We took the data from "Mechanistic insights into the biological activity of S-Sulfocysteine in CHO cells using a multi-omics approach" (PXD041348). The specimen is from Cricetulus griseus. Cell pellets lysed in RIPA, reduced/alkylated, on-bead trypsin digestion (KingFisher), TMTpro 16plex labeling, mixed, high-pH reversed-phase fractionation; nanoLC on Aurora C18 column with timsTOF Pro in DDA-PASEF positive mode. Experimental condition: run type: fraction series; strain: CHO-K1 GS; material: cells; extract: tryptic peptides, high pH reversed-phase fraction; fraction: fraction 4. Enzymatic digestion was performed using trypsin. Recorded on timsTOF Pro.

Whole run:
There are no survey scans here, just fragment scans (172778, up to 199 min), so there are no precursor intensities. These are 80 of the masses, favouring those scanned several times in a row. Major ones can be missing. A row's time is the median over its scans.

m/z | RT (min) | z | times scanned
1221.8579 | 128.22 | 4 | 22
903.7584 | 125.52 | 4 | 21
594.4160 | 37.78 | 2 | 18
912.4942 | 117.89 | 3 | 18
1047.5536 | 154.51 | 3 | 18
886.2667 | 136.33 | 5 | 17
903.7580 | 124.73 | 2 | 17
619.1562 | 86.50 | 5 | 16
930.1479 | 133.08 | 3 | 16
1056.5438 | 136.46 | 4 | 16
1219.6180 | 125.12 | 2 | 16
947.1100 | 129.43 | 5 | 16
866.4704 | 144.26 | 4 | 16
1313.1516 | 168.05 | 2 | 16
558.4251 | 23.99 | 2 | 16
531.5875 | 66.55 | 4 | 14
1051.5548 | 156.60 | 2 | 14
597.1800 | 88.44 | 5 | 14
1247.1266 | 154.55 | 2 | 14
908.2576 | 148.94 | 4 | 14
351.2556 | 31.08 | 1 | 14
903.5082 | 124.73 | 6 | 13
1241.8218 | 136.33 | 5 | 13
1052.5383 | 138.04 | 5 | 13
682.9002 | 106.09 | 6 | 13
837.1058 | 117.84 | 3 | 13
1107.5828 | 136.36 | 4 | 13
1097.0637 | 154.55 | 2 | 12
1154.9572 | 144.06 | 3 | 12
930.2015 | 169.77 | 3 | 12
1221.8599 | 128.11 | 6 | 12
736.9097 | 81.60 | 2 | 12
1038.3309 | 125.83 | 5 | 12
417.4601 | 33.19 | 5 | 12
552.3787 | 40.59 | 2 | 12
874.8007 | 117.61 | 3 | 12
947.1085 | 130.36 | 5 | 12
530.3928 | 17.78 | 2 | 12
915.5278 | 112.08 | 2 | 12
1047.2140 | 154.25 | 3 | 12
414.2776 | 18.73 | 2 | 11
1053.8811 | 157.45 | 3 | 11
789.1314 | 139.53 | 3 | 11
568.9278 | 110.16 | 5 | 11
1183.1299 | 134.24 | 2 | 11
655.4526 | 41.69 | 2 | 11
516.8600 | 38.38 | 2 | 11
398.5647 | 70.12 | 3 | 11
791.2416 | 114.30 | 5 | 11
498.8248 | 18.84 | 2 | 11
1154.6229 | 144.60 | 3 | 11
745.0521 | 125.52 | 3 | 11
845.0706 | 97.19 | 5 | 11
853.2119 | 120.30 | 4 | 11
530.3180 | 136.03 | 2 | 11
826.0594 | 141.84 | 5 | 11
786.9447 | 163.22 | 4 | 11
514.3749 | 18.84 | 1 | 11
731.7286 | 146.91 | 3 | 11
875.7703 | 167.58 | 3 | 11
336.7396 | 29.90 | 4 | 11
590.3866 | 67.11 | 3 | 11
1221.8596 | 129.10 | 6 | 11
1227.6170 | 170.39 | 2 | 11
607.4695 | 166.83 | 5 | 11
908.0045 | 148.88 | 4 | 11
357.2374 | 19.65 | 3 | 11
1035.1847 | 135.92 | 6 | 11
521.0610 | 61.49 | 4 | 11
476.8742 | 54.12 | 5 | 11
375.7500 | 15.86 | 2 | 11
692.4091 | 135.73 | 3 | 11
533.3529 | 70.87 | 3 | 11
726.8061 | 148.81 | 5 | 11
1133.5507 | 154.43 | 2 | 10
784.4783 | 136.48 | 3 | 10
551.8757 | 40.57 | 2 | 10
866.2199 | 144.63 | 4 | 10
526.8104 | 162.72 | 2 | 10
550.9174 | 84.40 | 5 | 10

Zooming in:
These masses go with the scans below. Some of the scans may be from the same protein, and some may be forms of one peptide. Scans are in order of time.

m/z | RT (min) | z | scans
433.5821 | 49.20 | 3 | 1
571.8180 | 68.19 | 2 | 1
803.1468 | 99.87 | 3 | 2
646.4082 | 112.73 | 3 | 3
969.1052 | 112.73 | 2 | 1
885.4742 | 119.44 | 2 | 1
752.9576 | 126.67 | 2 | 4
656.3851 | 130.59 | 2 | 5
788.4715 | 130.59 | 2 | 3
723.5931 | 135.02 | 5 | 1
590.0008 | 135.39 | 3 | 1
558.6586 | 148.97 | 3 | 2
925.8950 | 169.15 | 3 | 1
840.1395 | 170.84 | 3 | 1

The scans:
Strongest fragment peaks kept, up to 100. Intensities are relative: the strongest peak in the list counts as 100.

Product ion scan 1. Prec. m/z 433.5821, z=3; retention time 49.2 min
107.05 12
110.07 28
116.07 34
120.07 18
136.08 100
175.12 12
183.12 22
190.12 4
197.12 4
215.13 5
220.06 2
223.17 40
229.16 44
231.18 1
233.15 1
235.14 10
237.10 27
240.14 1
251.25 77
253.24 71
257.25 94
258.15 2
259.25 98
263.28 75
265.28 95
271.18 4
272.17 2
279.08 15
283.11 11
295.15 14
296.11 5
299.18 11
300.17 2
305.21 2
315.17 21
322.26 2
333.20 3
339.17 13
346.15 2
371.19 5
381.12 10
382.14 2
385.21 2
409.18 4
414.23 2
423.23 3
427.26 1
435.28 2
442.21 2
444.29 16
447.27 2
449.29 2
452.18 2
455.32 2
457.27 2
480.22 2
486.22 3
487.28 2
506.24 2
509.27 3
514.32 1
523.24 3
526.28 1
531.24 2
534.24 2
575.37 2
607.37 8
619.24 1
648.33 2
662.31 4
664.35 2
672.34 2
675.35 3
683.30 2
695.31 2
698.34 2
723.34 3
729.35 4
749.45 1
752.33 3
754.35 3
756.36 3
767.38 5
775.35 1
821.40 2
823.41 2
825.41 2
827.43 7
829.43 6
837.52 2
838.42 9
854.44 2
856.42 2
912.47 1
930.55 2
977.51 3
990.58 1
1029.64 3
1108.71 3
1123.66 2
Rank 1: (+304.21)-RAC(+57.02)YGVLR (highly likely)
Fragment matches: 175.12 y1 | 444.29 y4 | 607.37 y5 | 767.38 y6 | 838.42 y7 | 912.47 b5 | 271.18 y2-NH3 | 427.26 y4-NH3 | 821.40 y7-NH3 | 675.35 b3-NH3 | 136.08 imm Y | 305.21 tag ion

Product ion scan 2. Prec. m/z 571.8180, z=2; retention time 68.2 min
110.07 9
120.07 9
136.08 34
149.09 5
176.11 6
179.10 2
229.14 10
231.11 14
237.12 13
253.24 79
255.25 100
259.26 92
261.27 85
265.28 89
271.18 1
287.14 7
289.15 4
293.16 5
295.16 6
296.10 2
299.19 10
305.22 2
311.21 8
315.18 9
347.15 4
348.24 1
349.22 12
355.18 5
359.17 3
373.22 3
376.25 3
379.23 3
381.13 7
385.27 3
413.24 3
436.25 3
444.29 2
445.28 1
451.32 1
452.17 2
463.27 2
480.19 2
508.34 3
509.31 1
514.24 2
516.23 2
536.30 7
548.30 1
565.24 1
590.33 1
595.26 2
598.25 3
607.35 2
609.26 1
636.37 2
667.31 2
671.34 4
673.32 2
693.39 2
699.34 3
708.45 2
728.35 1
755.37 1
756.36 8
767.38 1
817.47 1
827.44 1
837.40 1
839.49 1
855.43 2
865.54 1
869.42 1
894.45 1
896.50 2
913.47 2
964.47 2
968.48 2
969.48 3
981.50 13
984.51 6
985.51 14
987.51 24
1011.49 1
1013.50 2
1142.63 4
Against scan 1, this peptide measures about 156.10 Da lighter. The peaks in common include that scan's y4, y5 and y6. Moved by the same mass: that scan's b5 to 756.36 (b4 here).
Rank 1: (+304.21)-AC(+57.02)YGVLR (highly likely)
Fragment matches: 444.29 y4 | 607.35 y5 | 767.38 y6 | 376.25 b1 | 699.34 b3 | 756.36 b4 | 855.43 b5 | 590.33 y5-NH3 | 671.34 a3 | 136.08 imm Y

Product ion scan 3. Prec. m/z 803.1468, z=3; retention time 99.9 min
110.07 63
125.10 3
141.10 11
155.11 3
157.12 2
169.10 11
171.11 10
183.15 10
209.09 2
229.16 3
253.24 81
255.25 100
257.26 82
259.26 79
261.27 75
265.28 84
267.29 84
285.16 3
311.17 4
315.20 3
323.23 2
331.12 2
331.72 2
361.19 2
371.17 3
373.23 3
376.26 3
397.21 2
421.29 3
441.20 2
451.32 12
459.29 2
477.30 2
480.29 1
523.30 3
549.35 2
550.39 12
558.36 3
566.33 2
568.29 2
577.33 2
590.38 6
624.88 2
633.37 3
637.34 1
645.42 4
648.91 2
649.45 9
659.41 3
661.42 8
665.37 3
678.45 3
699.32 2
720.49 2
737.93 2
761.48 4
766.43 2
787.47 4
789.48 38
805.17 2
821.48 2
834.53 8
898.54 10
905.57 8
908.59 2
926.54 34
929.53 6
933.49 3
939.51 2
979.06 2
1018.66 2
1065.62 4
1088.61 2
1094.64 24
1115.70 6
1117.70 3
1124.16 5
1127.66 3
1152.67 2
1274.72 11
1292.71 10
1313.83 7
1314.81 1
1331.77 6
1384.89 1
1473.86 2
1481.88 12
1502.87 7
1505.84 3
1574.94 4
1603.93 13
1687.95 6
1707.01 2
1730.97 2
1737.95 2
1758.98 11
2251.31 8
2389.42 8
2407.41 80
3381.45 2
Rank 1: (+304.21)-ATLAQHPAPTPLANAVVK(+304.21) (almost certain)
Fragment matches: 451.32 y1 | 550.39 y2 | 649.45 y3 | 720.49 y4 | 834.53 y5 | 905.57 y6 | 1018.66 y7 | 1115.70 y8 | 558.36 y8++ | 1481.88 y12 | 376.26 b1 | 477.30 b2 | 590.38 b3 | 661.42 b4 | 789.48 b5 | 926.54 b6 | 1094.64 b8 | 1292.71 b10 | 1502.87 b12 | 1687.95 b14 | 1758.98 b15 | 929.53 b16++ | 979.06 b17++ | 459.29 b2-H2O | 1274.72 b10-H2O | 898.54 a6 | 285.16 internal-NAV | 566.33 internal-PLANAV | 577.33 internal-PAPTPL | 110.07 imm H

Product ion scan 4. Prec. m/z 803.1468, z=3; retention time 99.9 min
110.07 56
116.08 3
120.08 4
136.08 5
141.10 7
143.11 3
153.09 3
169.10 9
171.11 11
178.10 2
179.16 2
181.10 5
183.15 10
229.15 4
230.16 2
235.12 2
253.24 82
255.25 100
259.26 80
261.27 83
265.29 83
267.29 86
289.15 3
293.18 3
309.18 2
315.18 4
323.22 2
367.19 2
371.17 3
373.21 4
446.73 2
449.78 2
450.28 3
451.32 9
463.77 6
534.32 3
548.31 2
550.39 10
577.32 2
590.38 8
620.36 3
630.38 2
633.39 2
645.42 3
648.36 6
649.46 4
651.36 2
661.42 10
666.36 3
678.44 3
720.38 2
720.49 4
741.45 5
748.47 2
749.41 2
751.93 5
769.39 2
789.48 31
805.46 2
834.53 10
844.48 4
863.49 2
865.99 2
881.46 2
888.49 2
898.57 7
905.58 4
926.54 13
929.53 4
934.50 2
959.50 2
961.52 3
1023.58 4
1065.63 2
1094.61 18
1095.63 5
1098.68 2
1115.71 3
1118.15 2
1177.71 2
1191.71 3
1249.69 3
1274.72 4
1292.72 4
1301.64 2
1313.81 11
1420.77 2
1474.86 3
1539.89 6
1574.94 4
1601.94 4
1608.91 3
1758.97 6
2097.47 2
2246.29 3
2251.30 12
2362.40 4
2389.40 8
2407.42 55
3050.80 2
The same precursor as scan 3 and at about the same time. The peaks in common include that scan's b16++, y1, y2, y3, y4, y5, y6 and y8.
Rank 1: (+304.21)-ATLAQHPAPTPLANAVVK(+304.21) (almost certain)
Fragment matches: 451.32 y1 | 550.39 y2 | 649.46 y3 | 720.49 y4 | 834.53 y5 | 905.58 y6 | 1115.71 y8 | 1313.81 y10 | 741.45 y12++ | 590.38 b3 | 661.42 b4 | 789.48 b5 | 926.54 b6 | 463.77 b6++ | 1023.58 b7 | 1292.72 b10 | 751.93 b12++ | 844.48 b14++ | 1758.97 b15 | 929.53 b16++ | 1098.68 y8-NH3 | 1601.94 y13-NH3 | 1274.72 b10-H2O | 2407.42 prec | 110.07 imm H

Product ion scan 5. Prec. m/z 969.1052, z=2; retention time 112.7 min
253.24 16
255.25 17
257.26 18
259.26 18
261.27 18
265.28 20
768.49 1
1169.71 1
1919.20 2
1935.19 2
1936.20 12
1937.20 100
Rank 1: (+304.21)-K(+304.21)FVADGIFK(+304.21) (about even)
Fragment matches: 768.49 y4 | 1169.71 b5 | 1937.20 prec

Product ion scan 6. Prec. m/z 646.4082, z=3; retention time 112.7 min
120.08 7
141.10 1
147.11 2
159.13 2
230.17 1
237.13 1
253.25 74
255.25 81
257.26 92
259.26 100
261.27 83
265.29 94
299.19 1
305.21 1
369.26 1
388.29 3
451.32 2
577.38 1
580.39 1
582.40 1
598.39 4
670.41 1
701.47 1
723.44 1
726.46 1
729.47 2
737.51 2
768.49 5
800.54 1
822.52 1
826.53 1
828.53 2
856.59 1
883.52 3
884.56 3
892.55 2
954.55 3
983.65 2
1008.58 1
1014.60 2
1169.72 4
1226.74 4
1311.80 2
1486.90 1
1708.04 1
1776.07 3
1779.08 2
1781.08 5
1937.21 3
Rank 1: (+304.21)-K(+304.21)FVADGIFK(+304.21) (highly likely)
Fragment matches: 451.32 y1 | 598.39 y2 | 768.49 y4 | 883.52 y5 | 954.55 y6 | 737.51 b1 | 369.26 b1++ | 983.65 b3 | 1169.72 b5 | 1226.74 b6 | 670.41 b7++ | 856.59 a2 | 1937.21 prec | 120.08 imm F | 305.21 tag ion

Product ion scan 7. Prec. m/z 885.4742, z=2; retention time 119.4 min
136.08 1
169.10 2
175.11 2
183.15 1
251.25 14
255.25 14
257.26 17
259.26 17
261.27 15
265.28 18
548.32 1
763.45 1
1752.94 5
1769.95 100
Rank 1: (+304.21)-SMNQAIC(+57.02)IPLYR (about even)
Fragment matches: 548.32 y4 | 136.08 imm Y

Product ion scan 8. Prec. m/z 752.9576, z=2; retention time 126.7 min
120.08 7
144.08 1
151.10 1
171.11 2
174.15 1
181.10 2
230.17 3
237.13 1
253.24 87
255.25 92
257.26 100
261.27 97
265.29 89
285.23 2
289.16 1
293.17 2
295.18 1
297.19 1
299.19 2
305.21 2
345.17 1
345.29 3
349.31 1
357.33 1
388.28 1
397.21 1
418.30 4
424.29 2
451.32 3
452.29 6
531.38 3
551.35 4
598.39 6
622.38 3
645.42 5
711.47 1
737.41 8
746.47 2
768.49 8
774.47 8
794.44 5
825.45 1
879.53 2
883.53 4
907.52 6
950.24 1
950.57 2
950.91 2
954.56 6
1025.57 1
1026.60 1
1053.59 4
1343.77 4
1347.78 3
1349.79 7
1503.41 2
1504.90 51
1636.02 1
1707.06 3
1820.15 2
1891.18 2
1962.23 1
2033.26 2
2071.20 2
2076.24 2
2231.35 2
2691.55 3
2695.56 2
Compared with scan 6, this peptide measures about 432.30 Da lighter. Shared peaks include that scan's y1, y2, y4, y5 and y6. Shifted by that mass: that scan's b3 to 551.35 (b2 here), b5 to 737.41 (b4 here), b6 to 794.44 (b5 here).
Rank 1: (+304.21)-FVADGIFK(+304.21) (highly likely)
Fragment matches: 451.32 y1 | 598.39 y2 | 711.47 y3 | 768.49 y4 | 883.53 y5 | 954.56 y6 | 452.29 b1 | 551.35 b2 | 622.38 b3 | 737.41 b4 | 794.44 b5 | 907.52 b6 | 424.29 a1 | 879.53 a6 | 1504.90 prec | 120.08 imm F | 305.21 tag ion

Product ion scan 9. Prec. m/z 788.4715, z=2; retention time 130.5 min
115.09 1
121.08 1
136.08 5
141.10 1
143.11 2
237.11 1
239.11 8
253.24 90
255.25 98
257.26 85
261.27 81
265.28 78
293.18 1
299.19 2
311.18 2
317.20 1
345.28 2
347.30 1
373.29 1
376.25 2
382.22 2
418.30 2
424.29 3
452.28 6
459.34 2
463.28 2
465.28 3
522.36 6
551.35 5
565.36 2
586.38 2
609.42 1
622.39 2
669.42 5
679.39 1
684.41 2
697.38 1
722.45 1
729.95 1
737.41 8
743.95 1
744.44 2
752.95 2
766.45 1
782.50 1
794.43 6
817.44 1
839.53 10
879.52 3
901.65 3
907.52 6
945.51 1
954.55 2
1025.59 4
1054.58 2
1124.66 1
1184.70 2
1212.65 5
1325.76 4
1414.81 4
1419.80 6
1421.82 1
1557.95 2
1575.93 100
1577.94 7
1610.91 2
Against scan 8, this peptide measures about 71.03 Da heavier. Shared peaks include that scan's b1, b2, b3, b4, b5 and b6. Shifted by that mass: scan 8's y1 to 522.36 (y2 here), y2 to 669.42 (y3 here), y3 to 782.50 (y4 here), y4 to 839.53 (y5 here), y5 to 954.55 (y6 here).
Rank 1: (+304.21)-FVADGIFK(+304.21)A (highly likely)
Fragment matches: 522.36 y2 | 669.42 y3 | 782.50 y4 | 839.53 y5 | 954.55 y6 | 1025.59 y7 | 1124.66 y8 | 452.28 b1 | 551.35 b2 | 622.39 b3 | 737.41 b4 | 794.43 b5 | 907.52 b6 | 1054.58 b7 | 743.95 b8++ | 1575.93 prec

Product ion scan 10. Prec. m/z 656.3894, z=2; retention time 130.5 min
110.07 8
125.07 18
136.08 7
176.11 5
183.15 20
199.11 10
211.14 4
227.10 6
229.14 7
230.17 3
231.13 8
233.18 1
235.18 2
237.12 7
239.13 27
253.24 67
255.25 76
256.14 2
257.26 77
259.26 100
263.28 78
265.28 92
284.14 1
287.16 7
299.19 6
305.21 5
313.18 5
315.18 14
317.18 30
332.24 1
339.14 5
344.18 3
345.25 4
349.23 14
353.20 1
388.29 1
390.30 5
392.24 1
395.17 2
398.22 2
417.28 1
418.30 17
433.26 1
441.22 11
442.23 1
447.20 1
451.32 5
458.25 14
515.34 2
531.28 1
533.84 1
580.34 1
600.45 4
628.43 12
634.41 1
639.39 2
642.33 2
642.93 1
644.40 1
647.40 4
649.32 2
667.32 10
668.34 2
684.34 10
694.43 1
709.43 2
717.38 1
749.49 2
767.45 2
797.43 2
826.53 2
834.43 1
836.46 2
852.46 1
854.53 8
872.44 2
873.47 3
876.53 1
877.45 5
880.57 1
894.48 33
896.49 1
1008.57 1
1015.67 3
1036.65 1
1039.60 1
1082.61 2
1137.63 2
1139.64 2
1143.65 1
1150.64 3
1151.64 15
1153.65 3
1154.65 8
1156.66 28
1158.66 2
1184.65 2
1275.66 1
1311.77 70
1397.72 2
Rank 1: (+304.21)-LPLPEPWR (highly likely)
Fragment matches: 458.25 y3 | 684.34 y5 | 797.43 y6 | 894.48 y7 | 418.30 b1 | 515.34 b2 | 628.43 b3 | 854.53 b5 | 344.18 y2-NH3 | 441.22 y3-NH3 | 667.32 y5-NH3 | 877.45 y7-NH3 | 390.30 a1 | 600.45 a3 | 826.53 a5 | 1311.77 prec | 305.21 tag ion

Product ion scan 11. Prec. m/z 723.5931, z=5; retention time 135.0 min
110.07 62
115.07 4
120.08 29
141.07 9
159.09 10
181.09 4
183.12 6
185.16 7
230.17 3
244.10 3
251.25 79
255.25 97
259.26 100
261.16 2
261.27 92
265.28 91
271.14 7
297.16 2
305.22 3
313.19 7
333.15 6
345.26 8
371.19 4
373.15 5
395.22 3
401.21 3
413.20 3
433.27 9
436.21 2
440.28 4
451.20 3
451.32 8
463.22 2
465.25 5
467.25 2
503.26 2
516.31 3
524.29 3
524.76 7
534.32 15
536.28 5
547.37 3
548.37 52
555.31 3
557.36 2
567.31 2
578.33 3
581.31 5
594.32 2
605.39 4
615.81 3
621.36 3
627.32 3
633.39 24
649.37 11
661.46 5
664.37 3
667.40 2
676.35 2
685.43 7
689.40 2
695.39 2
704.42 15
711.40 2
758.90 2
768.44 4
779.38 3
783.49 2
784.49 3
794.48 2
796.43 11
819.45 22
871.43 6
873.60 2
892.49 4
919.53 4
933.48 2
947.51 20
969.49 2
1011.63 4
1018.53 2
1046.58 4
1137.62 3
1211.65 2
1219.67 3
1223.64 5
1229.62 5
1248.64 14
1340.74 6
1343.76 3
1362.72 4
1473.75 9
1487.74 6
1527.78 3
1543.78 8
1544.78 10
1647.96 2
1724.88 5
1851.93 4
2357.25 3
Rank 1: none found

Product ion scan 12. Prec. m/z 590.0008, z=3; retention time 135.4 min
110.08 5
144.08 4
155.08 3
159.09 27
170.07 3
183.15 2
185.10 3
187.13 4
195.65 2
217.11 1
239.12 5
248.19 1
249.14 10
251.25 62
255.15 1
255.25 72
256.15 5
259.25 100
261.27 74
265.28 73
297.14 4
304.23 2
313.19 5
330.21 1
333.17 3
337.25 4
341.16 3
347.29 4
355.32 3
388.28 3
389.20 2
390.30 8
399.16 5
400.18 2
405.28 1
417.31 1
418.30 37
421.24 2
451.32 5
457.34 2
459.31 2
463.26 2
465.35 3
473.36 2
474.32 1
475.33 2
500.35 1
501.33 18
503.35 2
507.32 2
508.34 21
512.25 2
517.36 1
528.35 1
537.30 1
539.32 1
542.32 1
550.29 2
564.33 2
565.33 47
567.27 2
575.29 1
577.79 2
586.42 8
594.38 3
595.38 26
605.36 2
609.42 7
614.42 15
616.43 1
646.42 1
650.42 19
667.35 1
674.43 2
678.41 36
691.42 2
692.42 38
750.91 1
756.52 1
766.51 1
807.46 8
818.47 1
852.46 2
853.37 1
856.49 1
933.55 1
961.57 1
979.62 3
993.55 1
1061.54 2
Rank 1: (+304.21)-IM(+15.99)LPWDPSGK(+304.21) (almost certain)
Fragment matches: 451.32 y1 | 508.34 y2 | 595.38 y3 | 692.42 y4 | 807.46 y5 | 993.55 y6 | 418.30 b1 | 565.33 b2 | 678.41 b3 | 667.35 y9-NH3++ | 501.33 b2-CH4SO | 614.42 b3-CH4SO | 390.30 a1 | 650.42 a3 | 399.16 internal-PWD | 512.25 internal-LPWD | 159.09 imm W

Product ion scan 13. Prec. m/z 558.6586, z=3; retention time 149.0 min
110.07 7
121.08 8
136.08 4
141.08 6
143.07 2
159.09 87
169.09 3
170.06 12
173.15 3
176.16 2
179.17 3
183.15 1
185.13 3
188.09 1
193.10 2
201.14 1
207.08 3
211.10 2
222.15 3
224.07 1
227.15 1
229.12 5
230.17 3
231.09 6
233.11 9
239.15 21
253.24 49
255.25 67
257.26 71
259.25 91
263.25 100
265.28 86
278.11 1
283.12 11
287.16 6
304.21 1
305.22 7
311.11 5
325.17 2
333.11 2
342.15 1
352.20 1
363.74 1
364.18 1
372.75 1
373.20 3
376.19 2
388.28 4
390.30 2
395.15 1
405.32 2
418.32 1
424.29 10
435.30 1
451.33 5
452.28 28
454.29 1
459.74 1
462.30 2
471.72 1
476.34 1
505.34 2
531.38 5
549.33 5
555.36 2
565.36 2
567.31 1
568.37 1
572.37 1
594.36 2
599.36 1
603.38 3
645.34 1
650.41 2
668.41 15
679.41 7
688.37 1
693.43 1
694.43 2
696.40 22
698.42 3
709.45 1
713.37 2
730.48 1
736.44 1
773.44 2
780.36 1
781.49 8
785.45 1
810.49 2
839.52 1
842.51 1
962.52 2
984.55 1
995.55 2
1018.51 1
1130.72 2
Rank 1: (+304.21)-FPFLWNNK(+304.21) (highly likely)
Fragment matches: 451.33 y1 | 565.36 y2 | 679.41 y3 | 452.28 b1 | 549.33 b2 | 696.40 b3 | 995.55 b5 | 424.29 a1 | 668.41 a3 | 159.09 imm W

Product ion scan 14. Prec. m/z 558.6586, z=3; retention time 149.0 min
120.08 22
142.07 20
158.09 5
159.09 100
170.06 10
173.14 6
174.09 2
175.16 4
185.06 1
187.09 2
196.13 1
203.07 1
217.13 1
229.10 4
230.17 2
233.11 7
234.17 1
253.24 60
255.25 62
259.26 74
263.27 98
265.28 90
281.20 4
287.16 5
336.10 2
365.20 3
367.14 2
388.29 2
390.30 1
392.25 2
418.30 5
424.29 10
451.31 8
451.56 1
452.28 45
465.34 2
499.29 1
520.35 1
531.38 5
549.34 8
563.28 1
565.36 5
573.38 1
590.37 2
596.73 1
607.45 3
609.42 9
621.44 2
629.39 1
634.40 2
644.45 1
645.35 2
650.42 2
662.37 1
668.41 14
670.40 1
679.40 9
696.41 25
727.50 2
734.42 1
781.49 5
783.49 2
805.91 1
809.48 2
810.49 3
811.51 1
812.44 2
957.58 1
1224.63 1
Same precursor as scan 13 and at about the same time. Shared peaks include scan 13's b1, b2, b3, y2 and y3.
Rank 1: (+304.21)-FPFLWNNK(+304.21) (almost certain)
Fragment matches: 451.31 y1 | 565.36 y2 | 679.40 y3 | 452.28 b1 | 549.34 b2 | 696.41 b3 | 809.48 b4 | 662.37 y3-NH3 | 424.29 a1 | 668.41 a3 | 781.49 a4 | 120.08 imm F | 159.09 imm W

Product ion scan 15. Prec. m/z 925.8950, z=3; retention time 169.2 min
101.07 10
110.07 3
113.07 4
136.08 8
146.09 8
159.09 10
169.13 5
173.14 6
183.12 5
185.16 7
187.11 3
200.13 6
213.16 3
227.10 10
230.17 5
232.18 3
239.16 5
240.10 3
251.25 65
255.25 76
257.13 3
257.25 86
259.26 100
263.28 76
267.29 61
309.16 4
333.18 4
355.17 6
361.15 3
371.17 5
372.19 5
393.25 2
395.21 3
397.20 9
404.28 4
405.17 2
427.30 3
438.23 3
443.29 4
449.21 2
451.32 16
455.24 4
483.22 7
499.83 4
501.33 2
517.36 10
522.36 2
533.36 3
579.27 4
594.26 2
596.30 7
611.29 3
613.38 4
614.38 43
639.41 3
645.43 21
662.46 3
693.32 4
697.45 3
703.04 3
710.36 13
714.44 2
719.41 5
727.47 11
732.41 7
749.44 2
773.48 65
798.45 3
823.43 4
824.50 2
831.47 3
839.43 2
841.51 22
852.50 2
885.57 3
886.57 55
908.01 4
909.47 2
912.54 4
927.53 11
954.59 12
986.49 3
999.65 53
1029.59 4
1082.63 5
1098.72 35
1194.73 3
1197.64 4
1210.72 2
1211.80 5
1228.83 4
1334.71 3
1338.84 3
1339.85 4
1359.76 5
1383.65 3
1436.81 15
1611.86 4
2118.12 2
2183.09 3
Rank 1: (+304.21)-VLQQLLVLQPEQQLNIYK(+304.21) (almost certain)
Fragment matches: 451.32 y1 | 614.38 y2 | 727.47 y3 | 841.51 y4 | 954.59 y5 | 1082.63 y6 | 1210.72 y7 | 1436.81 y9 | 404.28 b1 | 517.36 b2 | 645.43 b3 | 773.48 b4 | 886.57 b5 | 999.65 b6 | 1098.72 b7 | 1211.80 b8 | 1339.85 b9 | 483.22 internal-QPEQ | 136.08 imm Y

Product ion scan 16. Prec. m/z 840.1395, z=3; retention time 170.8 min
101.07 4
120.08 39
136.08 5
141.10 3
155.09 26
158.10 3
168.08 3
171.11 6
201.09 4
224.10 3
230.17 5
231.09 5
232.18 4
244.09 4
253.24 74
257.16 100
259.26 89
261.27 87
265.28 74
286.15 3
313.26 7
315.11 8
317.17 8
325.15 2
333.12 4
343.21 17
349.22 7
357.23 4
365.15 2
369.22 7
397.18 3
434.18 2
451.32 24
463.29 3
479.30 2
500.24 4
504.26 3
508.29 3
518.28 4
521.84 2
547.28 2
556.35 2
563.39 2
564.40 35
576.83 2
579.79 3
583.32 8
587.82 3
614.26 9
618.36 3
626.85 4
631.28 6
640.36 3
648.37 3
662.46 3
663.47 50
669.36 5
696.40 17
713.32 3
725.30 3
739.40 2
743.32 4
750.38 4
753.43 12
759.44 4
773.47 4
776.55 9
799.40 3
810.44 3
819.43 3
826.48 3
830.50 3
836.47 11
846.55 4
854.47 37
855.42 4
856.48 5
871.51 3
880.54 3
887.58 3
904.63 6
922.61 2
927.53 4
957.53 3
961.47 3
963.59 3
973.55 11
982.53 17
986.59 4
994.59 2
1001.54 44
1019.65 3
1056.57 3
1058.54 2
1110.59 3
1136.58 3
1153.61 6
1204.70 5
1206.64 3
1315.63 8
Rank 1: (+304.21)-FMLGTFPGC(+57.02)LADQIVLK(+304.21) (almost certain)
Fragment matches: 451.32 y1 | 564.40 y2 | 663.47 y3 | 776.55 y4 | 904.63 y5 | 1019.65 y6 | 759.44 y11++ | 583.32 b2 | 696.40 b3 | 753.43 b4 | 854.47 b5 | 1001.54 b6 | 1315.63 b9 | 887.58 y5-NH3 | 836.47 b5-H2O | 826.48 a5 | 973.55 a6 | 315.11 internal-PGC(+57.02) | 614.26 internal-PGC(+57.02)LAD | 120.08 imm F

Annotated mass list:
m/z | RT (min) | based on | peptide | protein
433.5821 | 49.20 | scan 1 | (+304.21)-RAC(+57.02)YGVLR | Rps3
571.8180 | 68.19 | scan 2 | (+304.21)-AC(+57.02)YGVLR | Rps3
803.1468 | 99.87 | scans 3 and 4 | (+304.21)-ATLAQHPAPTPLANAVVK(+304.21) | Myg1
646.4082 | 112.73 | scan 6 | (+304.21)-K(+304.21)FVADGIFK(+304.21) | Rps3
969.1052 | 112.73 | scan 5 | (+304.21)-K(+304.21)FVADGIFK(+304.21) (uncertain) | Rps3, if the peptide is right
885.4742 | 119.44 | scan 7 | (+304.21)-SMNQAIC(+57.02)IPLYR (uncertain) | Anapc4, if the peptide is right
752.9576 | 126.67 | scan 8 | (+304.21)-FVADGIFK(+304.21) | Rps3
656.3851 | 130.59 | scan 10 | (+304.21)-LPLPEPWR | Myg1
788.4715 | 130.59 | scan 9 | (+304.21)-FVADGIFK(+304.21)A | Rps3
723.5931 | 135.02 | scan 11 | no label | -
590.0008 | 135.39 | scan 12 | (+304.21)-IM(+15.99)LPWDPSGK(+304.21) | Rps3
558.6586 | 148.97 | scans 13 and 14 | (+304.21)-FPFLWNNK(+304.21) | Anapc4
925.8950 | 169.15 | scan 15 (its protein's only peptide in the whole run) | (+304.21)-VLQQLLVLQPEQQLNIYK(+304.21) | Cds1 (rests on one peptide)
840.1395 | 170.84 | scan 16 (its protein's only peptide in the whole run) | (+304.21)-FMLGTFPGC(+57.02)LADQIVLK(+304.21) | 28S ribosomal protein S24, mitochondrial (G3HM95) (rests on one peptide)

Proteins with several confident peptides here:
- Scans 1, 2, 6, 8, 9 and 12: 6 peptides of Small ribosomal subunit protein uS3 (Rps3, A0A8C2QHB3). These scans cover residues 48-57, 155-162 and 226-235 of its 281 residues. Scan 5 may belong here too.
- Scans 3, 4 and 10: 2 peptides of MYG1 exonuclease isoform X1 (Myg1, G3HV49). These scans cover residues 317-324 and 364-381 of its 381 residues.